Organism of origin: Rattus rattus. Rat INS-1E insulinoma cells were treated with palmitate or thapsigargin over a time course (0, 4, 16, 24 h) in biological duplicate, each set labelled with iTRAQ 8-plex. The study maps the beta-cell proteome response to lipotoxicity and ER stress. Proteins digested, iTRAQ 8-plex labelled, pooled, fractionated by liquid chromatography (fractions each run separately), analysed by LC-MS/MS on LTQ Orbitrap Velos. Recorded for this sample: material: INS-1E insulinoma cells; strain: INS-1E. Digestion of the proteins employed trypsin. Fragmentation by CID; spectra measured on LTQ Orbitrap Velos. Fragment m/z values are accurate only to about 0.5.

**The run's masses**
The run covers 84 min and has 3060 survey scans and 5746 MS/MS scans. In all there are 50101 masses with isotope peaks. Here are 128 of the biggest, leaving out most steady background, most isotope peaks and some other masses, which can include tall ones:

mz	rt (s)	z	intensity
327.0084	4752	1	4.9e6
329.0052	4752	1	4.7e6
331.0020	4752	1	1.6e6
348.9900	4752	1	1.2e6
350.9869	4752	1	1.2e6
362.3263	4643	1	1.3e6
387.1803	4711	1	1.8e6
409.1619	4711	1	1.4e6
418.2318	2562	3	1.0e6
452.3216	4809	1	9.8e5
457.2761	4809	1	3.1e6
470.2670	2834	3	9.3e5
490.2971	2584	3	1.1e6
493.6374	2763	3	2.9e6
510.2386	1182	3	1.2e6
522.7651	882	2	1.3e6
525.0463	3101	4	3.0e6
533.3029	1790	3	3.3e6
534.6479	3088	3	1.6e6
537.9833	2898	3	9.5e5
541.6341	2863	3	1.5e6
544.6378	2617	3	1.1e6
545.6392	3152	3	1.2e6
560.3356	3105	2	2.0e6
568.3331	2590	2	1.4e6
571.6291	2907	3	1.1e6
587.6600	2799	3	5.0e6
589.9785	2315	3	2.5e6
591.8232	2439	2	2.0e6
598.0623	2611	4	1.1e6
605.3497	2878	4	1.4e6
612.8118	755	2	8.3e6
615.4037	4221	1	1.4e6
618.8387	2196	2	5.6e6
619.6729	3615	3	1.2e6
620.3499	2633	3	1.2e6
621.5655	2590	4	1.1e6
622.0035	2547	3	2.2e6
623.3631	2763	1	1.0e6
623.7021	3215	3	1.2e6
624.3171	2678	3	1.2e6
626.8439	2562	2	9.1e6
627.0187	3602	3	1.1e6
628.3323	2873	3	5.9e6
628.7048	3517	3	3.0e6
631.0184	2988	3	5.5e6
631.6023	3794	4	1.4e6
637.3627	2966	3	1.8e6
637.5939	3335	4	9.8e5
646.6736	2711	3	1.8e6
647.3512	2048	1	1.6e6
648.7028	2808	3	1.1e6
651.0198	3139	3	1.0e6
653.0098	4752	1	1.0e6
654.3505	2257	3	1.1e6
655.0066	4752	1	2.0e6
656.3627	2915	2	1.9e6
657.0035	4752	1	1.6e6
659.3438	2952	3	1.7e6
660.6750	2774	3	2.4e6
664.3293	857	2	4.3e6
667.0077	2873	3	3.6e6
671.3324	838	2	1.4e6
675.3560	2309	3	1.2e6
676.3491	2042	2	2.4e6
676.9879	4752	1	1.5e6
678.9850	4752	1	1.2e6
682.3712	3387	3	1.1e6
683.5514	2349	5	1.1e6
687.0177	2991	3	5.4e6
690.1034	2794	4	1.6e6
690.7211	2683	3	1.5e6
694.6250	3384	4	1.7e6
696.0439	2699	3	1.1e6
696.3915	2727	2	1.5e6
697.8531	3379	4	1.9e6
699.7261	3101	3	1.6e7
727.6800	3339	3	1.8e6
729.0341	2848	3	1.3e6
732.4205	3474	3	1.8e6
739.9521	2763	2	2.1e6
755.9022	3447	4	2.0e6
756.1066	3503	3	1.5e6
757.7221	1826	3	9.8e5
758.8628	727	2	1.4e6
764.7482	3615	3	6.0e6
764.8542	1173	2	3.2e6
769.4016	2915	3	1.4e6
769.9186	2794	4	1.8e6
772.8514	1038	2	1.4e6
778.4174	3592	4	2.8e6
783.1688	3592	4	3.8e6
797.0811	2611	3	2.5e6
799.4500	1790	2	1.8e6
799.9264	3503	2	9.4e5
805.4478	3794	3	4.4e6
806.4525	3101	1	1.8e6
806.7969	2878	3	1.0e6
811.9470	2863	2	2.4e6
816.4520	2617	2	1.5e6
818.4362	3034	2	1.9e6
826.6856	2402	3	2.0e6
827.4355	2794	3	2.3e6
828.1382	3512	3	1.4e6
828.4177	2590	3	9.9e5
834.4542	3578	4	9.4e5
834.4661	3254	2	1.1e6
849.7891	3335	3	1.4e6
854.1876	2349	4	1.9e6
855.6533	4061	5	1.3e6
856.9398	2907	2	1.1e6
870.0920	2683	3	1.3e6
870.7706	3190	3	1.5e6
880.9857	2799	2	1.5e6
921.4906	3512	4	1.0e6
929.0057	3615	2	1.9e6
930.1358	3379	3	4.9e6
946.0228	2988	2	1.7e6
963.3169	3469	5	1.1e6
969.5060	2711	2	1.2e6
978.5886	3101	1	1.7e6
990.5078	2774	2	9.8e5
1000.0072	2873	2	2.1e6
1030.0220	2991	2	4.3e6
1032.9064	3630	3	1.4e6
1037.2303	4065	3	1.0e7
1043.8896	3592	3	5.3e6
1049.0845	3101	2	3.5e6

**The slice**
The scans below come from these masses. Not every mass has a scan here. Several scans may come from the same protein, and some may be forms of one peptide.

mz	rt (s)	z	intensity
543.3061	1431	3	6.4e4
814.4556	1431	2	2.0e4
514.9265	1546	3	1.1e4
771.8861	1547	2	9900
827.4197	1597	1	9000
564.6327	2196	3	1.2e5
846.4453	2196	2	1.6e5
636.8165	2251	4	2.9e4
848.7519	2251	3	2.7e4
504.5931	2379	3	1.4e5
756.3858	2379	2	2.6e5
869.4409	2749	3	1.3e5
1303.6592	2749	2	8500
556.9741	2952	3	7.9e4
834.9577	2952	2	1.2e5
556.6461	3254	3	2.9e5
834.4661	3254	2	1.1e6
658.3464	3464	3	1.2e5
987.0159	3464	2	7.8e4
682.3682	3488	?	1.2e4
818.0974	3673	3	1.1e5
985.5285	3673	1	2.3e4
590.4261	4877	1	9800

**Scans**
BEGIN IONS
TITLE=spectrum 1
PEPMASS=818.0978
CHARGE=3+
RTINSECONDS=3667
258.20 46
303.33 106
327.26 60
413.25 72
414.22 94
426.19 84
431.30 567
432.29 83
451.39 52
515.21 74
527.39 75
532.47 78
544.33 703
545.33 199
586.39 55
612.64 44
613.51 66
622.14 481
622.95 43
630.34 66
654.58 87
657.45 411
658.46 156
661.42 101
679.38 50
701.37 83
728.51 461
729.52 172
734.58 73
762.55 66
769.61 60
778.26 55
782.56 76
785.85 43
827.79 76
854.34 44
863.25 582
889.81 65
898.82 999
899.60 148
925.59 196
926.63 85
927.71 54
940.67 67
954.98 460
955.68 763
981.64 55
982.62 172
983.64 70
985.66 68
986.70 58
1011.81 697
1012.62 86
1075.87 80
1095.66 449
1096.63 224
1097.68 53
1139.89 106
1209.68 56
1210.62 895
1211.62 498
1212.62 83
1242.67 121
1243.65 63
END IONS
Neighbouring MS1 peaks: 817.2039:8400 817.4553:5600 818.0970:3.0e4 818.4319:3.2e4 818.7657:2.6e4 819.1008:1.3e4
Peptide call: [iTRAQ8plex]-NLETYGLDPC[Carbamidomethyl]SVAAILQQR
Estimated confidence: confident
Interpreted peaks:
y(2): 303.33
y(3): 431.30
y(4): 544.33
y(5): 657.45
y(6): 728.51
y(9): 985.66
y(11): 1242.67
y(11)²⁺: 622.14
y(12)²⁺: 679.38
b(2): 532.47
b(3): 661.42
b(4): 762.55
b(5): 925.59
b(6): 982.62
b(7): 1095.66
b(8): 1210.62
b(9)²⁺: 654.58
b(13)²⁺: 863.25
b(14)²⁺: 898.82
b(15)²⁺: 954.98
b(16)²⁺: 1011.81
b(18)²⁺: 1139.89
y(3)-H2O: 413.25
y(3)-NH3: 414.22
y(4)-NH3: 527.39
y(7)-NH3: 782.56
y(3)+i: 432.29
y(4)+i: 545.33
y(5)+i: 658.46
y(6)+i: 729.52
b(5)+i: 926.63
b(6)+i: 983.64
b(7)+i: 1096.63
b(8)+i: 1211.62
y(11)+i: 1243.65

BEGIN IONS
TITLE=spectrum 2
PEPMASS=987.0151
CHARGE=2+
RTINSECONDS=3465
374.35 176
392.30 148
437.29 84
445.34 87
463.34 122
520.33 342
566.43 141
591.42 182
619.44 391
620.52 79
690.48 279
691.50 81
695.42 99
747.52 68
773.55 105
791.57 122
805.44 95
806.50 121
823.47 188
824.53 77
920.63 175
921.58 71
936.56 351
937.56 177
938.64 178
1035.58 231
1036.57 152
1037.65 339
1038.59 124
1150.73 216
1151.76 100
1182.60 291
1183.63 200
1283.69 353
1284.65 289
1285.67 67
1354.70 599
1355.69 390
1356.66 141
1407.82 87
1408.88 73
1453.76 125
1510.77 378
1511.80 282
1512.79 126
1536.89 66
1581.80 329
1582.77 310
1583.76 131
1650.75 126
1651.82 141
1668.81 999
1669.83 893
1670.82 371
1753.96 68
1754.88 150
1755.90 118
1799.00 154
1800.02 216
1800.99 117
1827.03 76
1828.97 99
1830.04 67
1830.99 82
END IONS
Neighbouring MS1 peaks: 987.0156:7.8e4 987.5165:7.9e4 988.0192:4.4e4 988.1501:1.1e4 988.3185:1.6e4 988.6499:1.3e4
Peptide call: [iTRAQ8plex]-SAGVATFVIQEEFDR
Estimated confidence: tentative
Next best: [iTRAQ8plex]-SAGVATFVLQEEFDR (tentative)
Interpreted peaks for the leading candidate:
y(3): 437.29
y(4): 566.43
y(5): 695.42
y(6): 823.47
y(7): 936.56
y(8): 1035.58
y(9): 1182.60
y(10): 1283.69
y(11): 1354.70
y(12): 1453.76
y(13): 1510.77
y(14): 1581.80
b(1): 392.30
b(2): 463.34
b(3): 520.33
b(4): 619.44
b(5): 690.48
b(7): 938.64
b(8): 1037.65
b(9): 1150.73
b(11): 1407.82
b(12): 1536.89
b(14): 1799.00
y(6)-H2O: 805.44
b(2)-H2O: 445.34
b(6)-H2O: 773.55
b(7)-H2O: 920.63
a(4): 591.42
b(6) or y(14)²⁺: 791.57
b(4)+i: 620.52
b(5)+i: 691.50
y(6)+i: 824.53
y(7)+i: 937.56
y(8)+i: 1036.57
b(8)+i: 1038.59
b(9)+i: 1151.76
y(9)+i: 1183.63
y(10)+i: 1284.65
y(11)+i: 1355.69
b(11)+i: 1408.88
y(13)+i: 1511.80
y(14)+i: 1582.77

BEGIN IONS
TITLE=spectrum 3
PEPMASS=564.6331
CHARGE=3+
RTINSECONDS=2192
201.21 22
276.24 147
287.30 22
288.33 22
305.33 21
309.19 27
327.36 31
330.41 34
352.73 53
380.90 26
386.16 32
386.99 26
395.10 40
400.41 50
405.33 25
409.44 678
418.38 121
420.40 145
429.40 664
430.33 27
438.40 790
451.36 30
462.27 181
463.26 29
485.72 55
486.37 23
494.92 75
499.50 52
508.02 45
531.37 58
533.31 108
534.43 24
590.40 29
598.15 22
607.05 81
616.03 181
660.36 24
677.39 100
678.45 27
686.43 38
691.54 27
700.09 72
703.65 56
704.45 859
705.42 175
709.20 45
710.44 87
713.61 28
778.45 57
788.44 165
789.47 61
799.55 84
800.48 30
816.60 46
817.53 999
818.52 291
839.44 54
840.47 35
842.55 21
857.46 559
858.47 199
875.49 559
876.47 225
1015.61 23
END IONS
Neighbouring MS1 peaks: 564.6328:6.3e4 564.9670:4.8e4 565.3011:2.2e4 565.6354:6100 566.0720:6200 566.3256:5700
Peptide call: [iTRAQ8plex]-LDGNLPTQSGETR
Estimated confidence: confident
Interpreted peaks:
y(2): 276.24
y(3): 405.33
y(4): 462.27
y(6): 677.39
y(7): 778.45
y(8): 875.49
y(8)²⁺: 438.40
y(9)²⁺: 494.92
b(1): 418.38
b(2): 533.31
b(3): 590.40
b(4): 704.45
b(5): 817.53
b(5)²⁺: 409.44
b(7): 1015.61
b(9)²⁺: 616.03
y(5)-H2O: 531.37
y(6)-NH3: 660.36
y(8)-H2O²⁺: 429.40
b(4)-H2O: 686.43
b(5)-H2O: 799.55
b(9)-H2O²⁺: 607.05
y(4)+i: 463.26
b(2)+i: 534.43
y(6)+i: 678.45
b(4)+i: 705.42
b(5)+i: 818.52
y(8)+i: 876.47

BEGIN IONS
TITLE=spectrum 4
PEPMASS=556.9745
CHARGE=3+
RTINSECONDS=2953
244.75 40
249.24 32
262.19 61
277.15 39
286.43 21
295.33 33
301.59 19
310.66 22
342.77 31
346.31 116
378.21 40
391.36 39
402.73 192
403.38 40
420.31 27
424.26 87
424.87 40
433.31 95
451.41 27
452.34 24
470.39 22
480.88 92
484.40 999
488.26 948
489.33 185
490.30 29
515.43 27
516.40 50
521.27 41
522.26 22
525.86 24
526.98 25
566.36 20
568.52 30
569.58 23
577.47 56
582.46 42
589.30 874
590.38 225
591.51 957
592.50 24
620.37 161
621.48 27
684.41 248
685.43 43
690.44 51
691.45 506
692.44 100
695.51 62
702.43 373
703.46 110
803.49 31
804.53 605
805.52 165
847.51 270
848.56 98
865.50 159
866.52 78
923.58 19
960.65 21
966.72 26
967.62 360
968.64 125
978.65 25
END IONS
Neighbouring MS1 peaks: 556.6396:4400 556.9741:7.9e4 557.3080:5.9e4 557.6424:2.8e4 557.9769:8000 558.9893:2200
Peptide call: [iTRAQ8plex]-DTVAIYLTPESR
Estimated confidence: confident
Interpreted peaks:
y(2): 262.19
y(3): 391.36
y(4): 488.26
y(5): 589.30
y(6): 702.43
y(7): 865.50
y(7)²⁺: 433.31
y(8): 978.65
b(1): 420.31
b(2): 521.27
b(3): 620.37
b(4): 691.45
b(4)²⁺: 346.31
b(5): 804.53
b(6): 967.62
b(6)²⁺: 484.40
b(8)²⁺: 591.51
y(6)-H2O: 684.41
y(7)-H2O: 847.51
y(7)-H2O²⁺: 424.26
y(8)-H2O²⁺: 480.88
y(4)+i: 489.33
y(5)+i: 590.38
b(3)+i: 621.48
b(4)+i: 692.44
y(6)+i: 703.46
b(5)+i: 805.52
y(7)-H2O+i: 848.56
y(7)+i: 866.52
b(6)+i: 968.64

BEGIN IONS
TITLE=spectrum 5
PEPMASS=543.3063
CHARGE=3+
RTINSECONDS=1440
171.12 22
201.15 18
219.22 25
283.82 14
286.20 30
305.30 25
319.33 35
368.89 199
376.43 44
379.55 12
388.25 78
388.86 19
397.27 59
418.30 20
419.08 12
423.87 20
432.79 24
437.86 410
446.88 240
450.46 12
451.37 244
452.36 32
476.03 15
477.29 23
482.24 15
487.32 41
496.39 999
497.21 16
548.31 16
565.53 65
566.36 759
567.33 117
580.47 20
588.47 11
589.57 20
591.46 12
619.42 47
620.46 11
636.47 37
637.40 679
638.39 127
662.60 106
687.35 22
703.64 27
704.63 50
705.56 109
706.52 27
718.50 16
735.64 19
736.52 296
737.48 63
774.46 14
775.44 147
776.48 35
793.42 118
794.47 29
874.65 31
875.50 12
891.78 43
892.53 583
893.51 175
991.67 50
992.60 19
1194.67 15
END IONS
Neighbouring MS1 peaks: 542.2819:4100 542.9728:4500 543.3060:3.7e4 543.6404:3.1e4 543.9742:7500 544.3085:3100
Peptide call: [iTRAQ8plex]-ATNDSVVADK[iTRAQ8plex]
Estimated confidence: confident
Interpreted peaks:
y(1): 451.37
y(2): 566.36
y(3): 637.40
y(3)²⁺: 319.33
y(4): 736.52
y(4)²⁺: 368.89
b(1): 376.43
b(2): 477.29
b(5): 793.42
b(5)²⁺: 397.27
b(6): 892.53
b(6)²⁺: 446.88
b(7): 991.67
b(7)²⁺: 496.39
b(9)²⁺: 589.57
y(3)-H2O: 619.42
b(5)-H2O: 775.44
b(5)-H2O²⁺: 388.25
b(6)-H2O²⁺: 437.86
b(7)-H2O²⁺: 487.32
b(9)-H2O²⁺: 580.47
y(1)+i: 452.36
y(2)+i: 567.33
y(3)-H2O+i: 620.46
y(3)+i: 638.39
y(4)+i: 737.48
b(5)-H2O+i: 776.48
b(5)+i: 794.47
b(6)+i: 893.51
b(7)+i: 992.60

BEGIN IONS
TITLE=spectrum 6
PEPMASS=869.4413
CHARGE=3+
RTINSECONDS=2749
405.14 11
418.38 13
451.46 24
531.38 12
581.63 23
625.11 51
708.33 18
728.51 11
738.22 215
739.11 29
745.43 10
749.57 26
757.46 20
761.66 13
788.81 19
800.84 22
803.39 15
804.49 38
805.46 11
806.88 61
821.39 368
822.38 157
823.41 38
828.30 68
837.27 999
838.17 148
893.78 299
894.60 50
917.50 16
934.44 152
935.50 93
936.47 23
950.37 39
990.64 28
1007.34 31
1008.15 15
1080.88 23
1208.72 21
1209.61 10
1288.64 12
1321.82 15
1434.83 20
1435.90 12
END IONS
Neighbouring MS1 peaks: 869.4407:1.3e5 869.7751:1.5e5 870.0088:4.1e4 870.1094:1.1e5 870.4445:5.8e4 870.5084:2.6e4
Peptide call: [Acetyl]-M[Oxidation]QEM[Oxidation]NLLPTPESPVTRQEK[iTRAQ8plex]
Estimated confidence: confident
Interpreted peaks:
y(1): 451.46
y(7)²⁺: 581.63
y(8)²⁺: 625.11
y(10)²⁺: 738.22
y(12)²⁺: 837.27
y(13)²⁺: 893.78
y(15)²⁺: 1007.34
y(16)²⁺: 1080.88
b(7): 934.44
b(6)-NH3: 804.49
b(6) or b(14)²⁺: 821.39
b(6)-NH3+i: 805.46
b(7)+i: 935.50

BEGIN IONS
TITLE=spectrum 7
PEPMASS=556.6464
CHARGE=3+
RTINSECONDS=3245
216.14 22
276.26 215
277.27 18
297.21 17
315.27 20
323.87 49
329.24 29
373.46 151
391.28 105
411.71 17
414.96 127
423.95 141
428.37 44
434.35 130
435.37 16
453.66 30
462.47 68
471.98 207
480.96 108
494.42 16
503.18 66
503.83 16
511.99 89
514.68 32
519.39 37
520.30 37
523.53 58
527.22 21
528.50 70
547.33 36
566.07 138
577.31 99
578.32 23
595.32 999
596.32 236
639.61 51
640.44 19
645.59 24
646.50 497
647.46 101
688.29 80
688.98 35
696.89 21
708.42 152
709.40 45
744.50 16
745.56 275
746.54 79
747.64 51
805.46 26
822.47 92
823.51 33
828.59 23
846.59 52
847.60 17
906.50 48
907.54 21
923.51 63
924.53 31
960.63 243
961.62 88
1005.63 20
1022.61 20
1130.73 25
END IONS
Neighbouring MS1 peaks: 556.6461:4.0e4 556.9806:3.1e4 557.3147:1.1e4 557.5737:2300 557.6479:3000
Peptide call: [iTRAQ8plex]-ELVVTNLGFDTR
Estimated confidence: confident
Interpreted peaks:
y(2): 276.26
y(3): 391.28
y(5): 595.32
y(6): 708.42
y(7): 822.47
y(8): 923.51
y(8)²⁺: 462.47
y(9): 1022.61
y(9)²⁺: 511.99
b(1): 434.35
b(2): 547.33
b(3): 646.50
b(4): 745.56
b(4)²⁺: 373.46
b(5): 846.59
b(5)²⁺: 423.95
b(6): 960.63
b(6)²⁺: 480.96
b(8): 1130.73
b(8)²⁺: 566.07
b(9)²⁺: 639.61
b(10)²⁺: 696.89
y(5)-H2O: 577.31
y(7)-NH3: 805.46
y(8)-NH3: 906.50
b(5)-H2O: 828.59
b(6)-H2O²⁺: 471.98
b(7)-H2O²⁺: 528.50
a(2): 519.39
b(1)+i: 435.37
y(5)+i: 596.32
b(3)+i: 647.46
y(6)+i: 709.40
b(4)+i: 746.54
y(7)+i: 823.51
b(5)+i: 847.60
y(8)-NH3+i: 907.54
y(8)+i: 924.53
b(6)+i: 961.62

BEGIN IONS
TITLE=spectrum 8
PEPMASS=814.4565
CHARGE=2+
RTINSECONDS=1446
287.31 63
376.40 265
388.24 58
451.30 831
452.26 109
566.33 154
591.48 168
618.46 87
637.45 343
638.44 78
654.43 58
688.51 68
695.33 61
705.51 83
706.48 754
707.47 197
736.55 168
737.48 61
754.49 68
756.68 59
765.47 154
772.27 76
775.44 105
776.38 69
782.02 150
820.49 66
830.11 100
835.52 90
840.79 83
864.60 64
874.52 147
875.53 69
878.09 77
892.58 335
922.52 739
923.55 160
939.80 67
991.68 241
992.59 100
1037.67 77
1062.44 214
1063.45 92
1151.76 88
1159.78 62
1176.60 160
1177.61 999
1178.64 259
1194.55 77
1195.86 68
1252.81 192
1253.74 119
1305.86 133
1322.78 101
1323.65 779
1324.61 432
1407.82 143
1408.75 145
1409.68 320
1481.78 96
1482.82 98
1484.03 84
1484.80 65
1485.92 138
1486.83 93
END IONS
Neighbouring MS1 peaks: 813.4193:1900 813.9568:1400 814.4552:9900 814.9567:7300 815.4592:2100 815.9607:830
The same neutral mass as scan 5, in a different charge state and at about the same time. The peaks in common include that scan's b(1), b(6), b(7), y(1), y(2), y(3) and y(4).
Peptide call: [iTRAQ8plex]-ATNDSVVADK[iTRAQ8plex]
Estimated confidence: confident
Interpreted peaks:
y(1): 451.30
y(2): 566.33
y(3): 637.45
y(4): 736.55
y(5): 835.52
y(6): 922.52
y(7): 1037.67
y(8): 1151.76
y(9): 1252.81
b(1): 376.40
b(3): 591.48
b(4): 706.48
b(6): 892.58
b(7): 991.68
b(8): 1062.44
b(9): 1177.61
b(4)-H2O: 688.51
b(5)-H2O: 775.44
b(6)-H2O: 874.52
b(9)-H2O: 1159.78
a(5): 765.47
a(6): 864.60
y(1)+i: 452.26
y(3)+i: 638.44
b(4)+i: 707.47
y(4)+i: 737.48
y(6)+i: 923.55
b(7)+i: 992.59
b(8)+i: 1063.45
b(9)+i: 1178.64
y(9)+i: 1253.74

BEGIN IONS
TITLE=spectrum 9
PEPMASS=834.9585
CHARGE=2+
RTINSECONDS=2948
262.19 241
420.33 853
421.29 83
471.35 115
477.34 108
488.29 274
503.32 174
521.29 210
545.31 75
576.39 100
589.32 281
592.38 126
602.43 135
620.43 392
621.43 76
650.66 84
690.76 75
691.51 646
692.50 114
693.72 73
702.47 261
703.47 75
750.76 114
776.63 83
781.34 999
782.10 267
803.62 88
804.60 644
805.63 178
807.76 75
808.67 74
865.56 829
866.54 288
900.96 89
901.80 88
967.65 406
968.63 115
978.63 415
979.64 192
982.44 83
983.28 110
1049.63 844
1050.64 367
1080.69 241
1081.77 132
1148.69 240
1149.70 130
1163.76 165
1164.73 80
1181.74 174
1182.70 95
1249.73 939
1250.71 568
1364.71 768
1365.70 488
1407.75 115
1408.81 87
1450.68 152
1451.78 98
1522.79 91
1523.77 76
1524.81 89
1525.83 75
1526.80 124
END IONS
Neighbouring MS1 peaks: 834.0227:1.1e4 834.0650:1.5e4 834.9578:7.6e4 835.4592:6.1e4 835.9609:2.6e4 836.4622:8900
The same neutral mass as scan 4, at another charge and at about the same time. Shared peaks include scan 4's b(5), b(6), y(2), y(4), y(5), y(6), y(7) and y(8).
Peptide call: [iTRAQ8plex]-DTVAIYLTPESR
Estimated confidence: confident
Interpreted peaks:
y(2): 262.19
y(4): 488.29
y(5): 589.32
y(6): 702.47
y(7): 865.56
y(8): 978.63
y(9): 1049.63
y(10): 1148.69
y(11): 1249.73
b(1): 420.33
b(2): 521.29
b(3): 620.43
b(4): 691.51
b(5): 804.60
b(6): 967.65
b(7): 1080.69
b(8): 1181.74
b(10): 1407.75
y(4)-NH3: 471.35
b(2)-H2O: 503.32
b(3)-H2O: 602.43
b(8)-H2O: 1163.76
a(3): 592.38
a(5): 776.63
b(1)+i: 421.29
b(3)+i: 621.43
b(4)+i: 692.50
y(6)+i: 703.47
b(5)+i: 805.63
y(7)+i: 866.54
b(6)+i: 968.63
y(8)+i: 979.64
y(9)+i: 1050.64
b(7)+i: 1081.77
y(10)+i: 1149.70
b(8)-H2O+i: 1164.73
b(8)+i: 1182.70
y(11)+i: 1250.71
b(10)+i: 1408.81

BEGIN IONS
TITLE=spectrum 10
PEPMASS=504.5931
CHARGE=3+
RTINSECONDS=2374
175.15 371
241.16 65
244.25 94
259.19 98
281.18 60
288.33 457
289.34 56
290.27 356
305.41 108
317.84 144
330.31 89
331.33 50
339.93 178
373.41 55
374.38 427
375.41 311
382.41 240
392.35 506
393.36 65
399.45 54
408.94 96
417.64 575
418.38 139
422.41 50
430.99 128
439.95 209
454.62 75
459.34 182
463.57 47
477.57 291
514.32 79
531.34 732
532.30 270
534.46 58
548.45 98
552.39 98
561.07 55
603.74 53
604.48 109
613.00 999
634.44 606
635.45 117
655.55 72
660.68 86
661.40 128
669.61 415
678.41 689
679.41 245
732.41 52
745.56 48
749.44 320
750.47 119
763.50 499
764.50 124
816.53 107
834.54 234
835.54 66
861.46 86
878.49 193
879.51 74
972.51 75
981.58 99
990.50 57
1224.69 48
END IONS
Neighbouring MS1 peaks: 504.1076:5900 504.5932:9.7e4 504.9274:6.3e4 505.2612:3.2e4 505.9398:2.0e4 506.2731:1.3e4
Peptide call: [iTRAQ8plex]-SIEEAM[Oxidation]NEIR
Estimated confidence: confident
Interpreted peaks:
y(1): 175.15
y(2): 288.33
y(4): 531.34
y(5): 678.41
y(5)²⁺: 339.93
y(6): 749.44
y(7): 878.49
y(7)²⁺: 439.95
y(9)²⁺: 561.07
b(1): 392.35
b(3): 634.44
b(3)²⁺: 317.84
b(4): 763.50
b(4)²⁺: 382.41
b(5): 834.54
b(5)²⁺: 417.64
b(6): 981.58
b(7)²⁺: 548.45
b(8): 1224.69
b(8)²⁺: 613.00
b(9)²⁺: 669.61
y(3)-H2O: 399.45
y(4)-NH3: 514.32
y(5)-NH3: 661.40
y(6)-NH3: 732.41
y(7)-NH3: 861.46
y(7)-H2O²⁺: 430.99
y(8)-NH3: 990.50
b(4)-H2O: 745.56
b(5)-H2O: 816.53
b(5)-H2O²⁺: 408.94
b(9)-H2O²⁺: 660.68
b(1)+i: 393.36
y(4)+i: 532.30
b(3)+i: 635.45
y(5)+i: 679.41
y(6)+i: 750.47
b(4)+i: 764.50
b(5)+i: 835.54
y(7)+i: 879.51

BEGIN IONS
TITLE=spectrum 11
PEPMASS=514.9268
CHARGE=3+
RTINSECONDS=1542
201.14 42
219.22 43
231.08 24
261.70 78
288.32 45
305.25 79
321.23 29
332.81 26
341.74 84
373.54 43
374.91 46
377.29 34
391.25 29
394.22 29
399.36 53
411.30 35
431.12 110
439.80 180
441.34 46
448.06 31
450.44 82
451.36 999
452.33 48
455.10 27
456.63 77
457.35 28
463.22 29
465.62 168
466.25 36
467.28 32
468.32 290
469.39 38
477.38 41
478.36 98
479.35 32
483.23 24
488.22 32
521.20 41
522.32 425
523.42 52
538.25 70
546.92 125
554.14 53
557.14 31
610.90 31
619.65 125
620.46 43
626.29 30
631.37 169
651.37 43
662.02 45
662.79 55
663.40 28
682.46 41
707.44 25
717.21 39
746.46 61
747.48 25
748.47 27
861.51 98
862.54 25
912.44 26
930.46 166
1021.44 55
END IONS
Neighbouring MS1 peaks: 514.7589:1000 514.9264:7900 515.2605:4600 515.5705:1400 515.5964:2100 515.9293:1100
Peptide call: [iTRAQ8plex]-YYDDC[Carbamidomethyl]AK[iTRAQ8plex]
Estimated confidence: confident
Interpreted peaks:
y(1): 451.36
y(2): 522.32
y(3): 682.46
y(3)²⁺: 341.74
y(4)²⁺: 399.36
y(5): 912.44
b(1): 468.32
b(2): 631.37
b(3): 746.46
b(4): 861.51
b(4)²⁺: 431.12
b(5): 1021.44
b(6)²⁺: 546.92
y(1)+i: 452.33
b(1)+i: 469.39
y(2)+i: 523.42
b(3)+i: 747.48
b(4)+i: 862.54

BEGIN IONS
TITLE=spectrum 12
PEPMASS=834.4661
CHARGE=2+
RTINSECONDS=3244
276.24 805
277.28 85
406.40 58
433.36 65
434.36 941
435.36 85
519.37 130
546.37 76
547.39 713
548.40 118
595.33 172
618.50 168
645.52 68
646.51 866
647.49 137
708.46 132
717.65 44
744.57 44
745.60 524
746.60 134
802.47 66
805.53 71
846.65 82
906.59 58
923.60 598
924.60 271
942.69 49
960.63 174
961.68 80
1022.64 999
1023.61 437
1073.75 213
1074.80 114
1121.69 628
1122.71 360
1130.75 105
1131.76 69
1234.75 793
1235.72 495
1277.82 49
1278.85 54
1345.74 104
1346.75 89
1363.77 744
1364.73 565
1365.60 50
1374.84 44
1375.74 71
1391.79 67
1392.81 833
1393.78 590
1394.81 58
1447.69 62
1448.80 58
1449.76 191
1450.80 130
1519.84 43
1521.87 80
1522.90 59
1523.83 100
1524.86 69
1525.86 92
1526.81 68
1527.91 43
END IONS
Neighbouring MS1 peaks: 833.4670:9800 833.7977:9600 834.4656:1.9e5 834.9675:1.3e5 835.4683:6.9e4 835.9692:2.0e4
The same neutral mass as scan 7, in a different charge state and at about the same time. The peaks in common include scan 7's b(5), b(6), b(8), y(2), y(5), y(6), y(8) and y(9).
Peptide call: [iTRAQ8plex]-ELVVTNLGFDTR
Estimated confidence: confident
Interpreted peaks:
y(2): 276.24
y(5): 595.33
y(6): 708.46
y(8): 923.60
y(9): 1022.64
y(10): 1121.69
y(11): 1234.75
b(1): 434.36
b(2): 547.39
b(3): 646.51
b(4): 745.60
b(5): 846.65
b(6): 960.63
b(7): 1073.75
b(8): 1130.75
b(9): 1277.82
b(10): 1392.81
y(7)-NH3: 805.53
y(8)-NH3: 906.59
b(6)-H2O: 942.69
b(10)-H2O: 1374.84
b(10)-NH3: 1375.74
a(1): 406.40
a(2): 519.37
a(3): 618.50
a(4): 717.65
b(1)+i: 435.36
b(2)+i: 548.40
b(3)+i: 647.49
b(4)+i: 746.60
y(8)+i: 924.60
b(6)+i: 961.68
y(9)+i: 1023.61
b(7)+i: 1074.80
y(10)+i: 1122.71
b(8)+i: 1131.76
y(11)+i: 1235.72
b(10)+i: 1393.78

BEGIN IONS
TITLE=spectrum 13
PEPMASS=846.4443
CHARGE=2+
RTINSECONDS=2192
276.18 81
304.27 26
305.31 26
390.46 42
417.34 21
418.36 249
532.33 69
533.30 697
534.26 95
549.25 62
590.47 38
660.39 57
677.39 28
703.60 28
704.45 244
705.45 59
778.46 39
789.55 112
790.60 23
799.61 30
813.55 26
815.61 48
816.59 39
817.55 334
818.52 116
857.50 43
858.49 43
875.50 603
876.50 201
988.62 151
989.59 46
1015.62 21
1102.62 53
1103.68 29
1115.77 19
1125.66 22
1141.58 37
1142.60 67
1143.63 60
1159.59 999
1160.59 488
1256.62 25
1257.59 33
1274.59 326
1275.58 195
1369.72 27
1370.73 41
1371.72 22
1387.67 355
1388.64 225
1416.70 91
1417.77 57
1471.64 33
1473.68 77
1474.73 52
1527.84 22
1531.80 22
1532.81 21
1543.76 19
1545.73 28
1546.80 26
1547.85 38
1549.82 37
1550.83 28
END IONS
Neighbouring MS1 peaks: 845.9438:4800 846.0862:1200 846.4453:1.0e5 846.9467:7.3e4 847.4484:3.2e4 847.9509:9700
Same neutral mass as scan 3, at another charge and at about the same time. Recurring here: scan 3's b(3), b(4), b(5), b(7), y(2), y(6), y(7) and y(8).
Peptide call: [iTRAQ8plex]-LDGNLPTQSGETR
Estimated confidence: confident
Interpreted peaks:
y(2): 276.18
y(5): 549.25
y(6): 677.39
y(7): 778.46
y(8): 875.50
y(9): 988.62
y(10): 1102.62
y(11): 1159.59
y(12): 1274.59
b(1): 418.36
b(2): 533.30
b(3): 590.47
b(4): 704.45
b(5): 817.55
b(7): 1015.62
b(8): 1143.63
b(11): 1416.70
y(5)-NH3: 532.33
y(6)-NH3: 660.39
y(8)-H2O: 857.50
y(11)-H2O: 1141.58
y(11)-NH3: 1142.60
y(12)-H2O: 1256.62
y(12)-NH3: 1257.59
b(5)-H2O: 799.61
b(8)-H2O: 1125.66
a(1): 390.46
a(5): 789.55
b(2)+i: 534.26
b(4)+i: 705.45
b(5)+i: 818.52
y(8)+i: 876.50
y(9)+i: 989.59
y(10)+i: 1103.68
y(11)+i: 1160.59
y(12)+i: 1275.58
b(11)+i: 1417.77

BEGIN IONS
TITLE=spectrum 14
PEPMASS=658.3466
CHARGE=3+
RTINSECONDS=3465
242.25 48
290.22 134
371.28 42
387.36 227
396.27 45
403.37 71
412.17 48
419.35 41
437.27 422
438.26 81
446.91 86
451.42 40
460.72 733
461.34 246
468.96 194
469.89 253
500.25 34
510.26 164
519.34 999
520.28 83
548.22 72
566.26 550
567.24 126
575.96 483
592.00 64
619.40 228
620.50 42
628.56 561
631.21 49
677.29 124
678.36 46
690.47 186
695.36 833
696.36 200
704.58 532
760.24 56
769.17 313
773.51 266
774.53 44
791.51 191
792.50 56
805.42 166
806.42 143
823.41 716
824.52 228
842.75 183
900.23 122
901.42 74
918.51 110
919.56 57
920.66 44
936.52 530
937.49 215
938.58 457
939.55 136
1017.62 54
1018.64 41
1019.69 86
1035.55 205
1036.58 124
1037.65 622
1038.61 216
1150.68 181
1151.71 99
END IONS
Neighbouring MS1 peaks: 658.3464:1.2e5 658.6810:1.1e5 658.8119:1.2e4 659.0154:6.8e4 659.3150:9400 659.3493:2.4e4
Peptide call: [iTRAQ8plex]-SAGVATFVIQEEFDR
Estimated confidence: tentative
Next best: [iTRAQ8plex]-SAGVATFVLQEEFDR (tentative)
Interpreted peaks for the leading candidate:
y(2): 290.22
y(3): 437.27
y(4): 566.26
y(5): 695.36
y(6): 823.41
y(6)²⁺: 412.17
y(7): 936.52
y(7)²⁺: 468.96
y(8): 1035.55
y(9)²⁺: 592.00
b(4): 619.40
b(5): 690.47
b(6): 791.51
b(6)²⁺: 396.27
b(7): 938.58
b(7)²⁺: 469.89
b(8): 1037.65
b(8)²⁺: 519.34
b(9): 1150.68
b(9)²⁺: 575.96
b(11)²⁺: 704.58
b(12)²⁺: 769.17
b(13)²⁺: 842.75
b(14)²⁺: 900.23
y(3)-H2O: 419.35
y(4)-H2O: 548.22
y(6)-H2O: 805.42
y(7)-H2O: 918.51
y(8)-H2O: 1017.62
b(6)-H2O: 773.51
y(3)+i: 438.26
y(4)+i: 567.24
b(4)+i: 620.50
y(5)+i: 696.36
b(6)-H2O+i: 774.53
b(6)+i: 792.50
y(6)+i: 824.52
y(7)-H2O+i: 919.56
y(7)+i: 937.49
b(7)+i: 939.55
y(8)-H2O+i: 1018.64
y(8)+i: 1036.58
b(8)+i: 1038.61
b(9)+i: 1151.71

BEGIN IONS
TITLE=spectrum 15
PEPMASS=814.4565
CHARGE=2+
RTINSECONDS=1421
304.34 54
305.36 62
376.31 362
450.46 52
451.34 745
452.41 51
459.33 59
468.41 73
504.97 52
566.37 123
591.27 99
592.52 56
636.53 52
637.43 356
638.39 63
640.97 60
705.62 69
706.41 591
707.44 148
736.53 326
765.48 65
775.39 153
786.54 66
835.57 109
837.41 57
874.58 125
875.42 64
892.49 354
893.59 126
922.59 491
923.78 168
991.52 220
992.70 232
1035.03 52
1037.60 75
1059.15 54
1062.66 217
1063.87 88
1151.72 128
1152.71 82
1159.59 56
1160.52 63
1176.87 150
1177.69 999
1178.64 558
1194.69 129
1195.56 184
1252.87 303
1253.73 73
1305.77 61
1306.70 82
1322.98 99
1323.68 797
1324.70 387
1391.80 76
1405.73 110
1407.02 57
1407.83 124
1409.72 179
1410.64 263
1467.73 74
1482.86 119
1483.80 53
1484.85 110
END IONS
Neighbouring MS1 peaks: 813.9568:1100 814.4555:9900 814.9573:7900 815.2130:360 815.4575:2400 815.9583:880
Same precursor as scan 8 and at about the same time. The peaks in common include scan 8's y(2), y(3), y(4), y(5), y(6), y(7), y(8) and y(9).
Peptide call: [iTRAQ8plex]-ATNDSVVADK[iTRAQ8plex]
Estimated confidence: confident
Interpreted peaks:
y(1): 451.34
y(2): 566.37
y(3): 637.43
y(4): 736.53
y(5): 835.57
y(6): 922.59
y(7): 1037.60
y(8): 1151.72
y(9): 1252.87
b(1): 376.31
b(3): 591.27
b(4): 706.41
b(6): 892.49
b(7): 991.52
b(8): 1062.66
b(9): 1177.69
b(2)-H2O: 459.33
b(5)-H2O: 775.39
b(6)-H2O: 874.58
b(9)-H2O: 1159.59
b(9)-NH3: 1160.52
a(5): 765.48
y(1)+i: 452.41
y(3)+i: 638.39
b(4)+i: 707.44
b(6)+i: 893.59
y(6)+i: 923.78
y(8)+i: 1152.71
b(9)+i: 1178.64
y(9)+i: 1253.73

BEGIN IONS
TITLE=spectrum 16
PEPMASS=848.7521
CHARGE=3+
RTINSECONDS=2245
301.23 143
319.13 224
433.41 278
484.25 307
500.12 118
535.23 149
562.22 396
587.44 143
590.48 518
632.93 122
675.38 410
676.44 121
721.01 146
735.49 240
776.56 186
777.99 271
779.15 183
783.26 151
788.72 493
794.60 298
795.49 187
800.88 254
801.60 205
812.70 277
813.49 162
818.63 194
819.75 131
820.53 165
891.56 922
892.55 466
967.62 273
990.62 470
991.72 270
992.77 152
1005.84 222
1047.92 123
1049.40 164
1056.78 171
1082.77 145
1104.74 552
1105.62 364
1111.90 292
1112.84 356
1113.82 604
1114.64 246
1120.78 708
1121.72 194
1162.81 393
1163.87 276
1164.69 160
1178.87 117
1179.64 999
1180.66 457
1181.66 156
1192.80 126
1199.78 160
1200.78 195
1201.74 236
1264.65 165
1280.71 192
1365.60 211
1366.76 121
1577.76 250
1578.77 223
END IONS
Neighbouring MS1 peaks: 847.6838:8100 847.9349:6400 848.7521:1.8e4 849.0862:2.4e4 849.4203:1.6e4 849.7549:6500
Peptide call: [iTRAQ8plex]-QELTDVNC[Carbamidomethyl]TPDK[iTRAQ8plex]SEHY
Estimated confidence: confident
Interpreted peaks:
y(2): 319.13
y(4): 535.23
y(5): 967.62
y(5)²⁺: 484.25
y(7): 1179.64
y(8): 1280.71
y(9)²⁺: 721.01
y(10)²⁺: 777.99
y(15)²⁺: 1056.78
b(1): 433.41
b(3): 675.38
b(4): 776.56
b(5): 891.56
b(6): 990.62
b(7): 1104.74
b(8): 1264.65
b(8)²⁺: 632.93
b(9): 1365.60
b(11): 1577.76
b(12)²⁺: 1005.84
b(13)²⁺: 1049.40
b(14)²⁺: 1113.82
b(15)³⁺: 788.72
y(2)-H2O: 301.23
y(11)-H2O²⁺: 818.63
y(12)³⁺ or y(7)²⁺: 590.48
b(3)+i: 676.44
b(5)+i: 892.55
b(6)+i: 991.72
b(7)+i: 1105.62
y(7)+i: 1180.66
b(9)+i: 1366.76
b(11)+i: 1578.77

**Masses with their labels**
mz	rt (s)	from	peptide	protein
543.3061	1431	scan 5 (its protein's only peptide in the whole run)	[iTRAQ8plex]-ATNDSVVADK[iTRAQ8plex]	Psmb10 (rests on one peptide)
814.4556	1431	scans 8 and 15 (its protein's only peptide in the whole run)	[iTRAQ8plex]-ATNDSVVADK[iTRAQ8plex]	Psmb10 (rests on one peptide)
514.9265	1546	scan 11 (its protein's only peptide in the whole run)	[iTRAQ8plex]-YYDDC[Carbamidomethyl]AK[iTRAQ8plex]	Ppip5k2 (rests on one peptide)
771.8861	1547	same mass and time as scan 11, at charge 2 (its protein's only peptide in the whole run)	[iTRAQ8plex]-YYDDC[Carbamidomethyl]AK[iTRAQ8plex]	Ppip5k2 (rests on one peptide)
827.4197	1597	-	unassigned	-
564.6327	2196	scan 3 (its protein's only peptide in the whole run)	[iTRAQ8plex]-LDGNLPTQSGETR	Tbcd (rests on one peptide)
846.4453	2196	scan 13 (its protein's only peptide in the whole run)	[iTRAQ8plex]-LDGNLPTQSGETR	Tbcd (rests on one peptide)
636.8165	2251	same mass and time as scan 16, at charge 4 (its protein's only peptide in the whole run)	[iTRAQ8plex]-QELTDVNC[Carbamidomethyl]TPDK[iTRAQ8plex]SEHY	Sirt1 (rests on one peptide)
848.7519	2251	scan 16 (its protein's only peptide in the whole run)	[iTRAQ8plex]-QELTDVNC[Carbamidomethyl]TPDK[iTRAQ8plex]SEHY	Sirt1 (rests on one peptide)
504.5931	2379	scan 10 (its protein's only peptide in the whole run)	[iTRAQ8plex]-SIEEAM[Oxidation]NEIR	Spag7 (rests on one peptide)
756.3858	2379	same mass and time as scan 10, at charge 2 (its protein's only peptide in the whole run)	[iTRAQ8plex]-SIEEAM[Oxidation]NEIR	Spag7 (rests on one peptide)
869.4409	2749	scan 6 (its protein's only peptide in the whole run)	[Acetyl]-M[Oxidation]QEM[Oxidation]NLLPTPESPVTRQEK[iTRAQ8plex]	Psmc3 (rests on one peptide)
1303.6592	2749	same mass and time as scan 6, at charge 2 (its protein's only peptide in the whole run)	[Acetyl]-M[Oxidation]QEM[Oxidation]NLLPTPESPVTRQEK[iTRAQ8plex]	Psmc3 (rests on one peptide)
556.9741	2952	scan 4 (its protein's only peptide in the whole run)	[iTRAQ8plex]-DTVAIYLTPESR	Exoc2 (rests on one peptide)
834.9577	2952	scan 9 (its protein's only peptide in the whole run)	[iTRAQ8plex]-DTVAIYLTPESR	Exoc2 (rests on one peptide)
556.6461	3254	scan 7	[iTRAQ8plex]-ELVVTNLGFDTR	Pfkp
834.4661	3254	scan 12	[iTRAQ8plex]-ELVVTNLGFDTR	Pfkp
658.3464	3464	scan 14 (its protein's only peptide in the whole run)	[iTRAQ8plex]-SAGVATFVIQEEFDR (I or L uncertain)	Dpp9 (rests on one peptide)
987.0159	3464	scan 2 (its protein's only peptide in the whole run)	[iTRAQ8plex]-SAGVATFVIQEEFDR (I or L uncertain)	Dpp9 (rests on one peptide)
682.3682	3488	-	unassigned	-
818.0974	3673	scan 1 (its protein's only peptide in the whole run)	[iTRAQ8plex]-NLETYGLDPC[Carbamidomethyl]SVAAILQQR	Eif2d (rests on one peptide)
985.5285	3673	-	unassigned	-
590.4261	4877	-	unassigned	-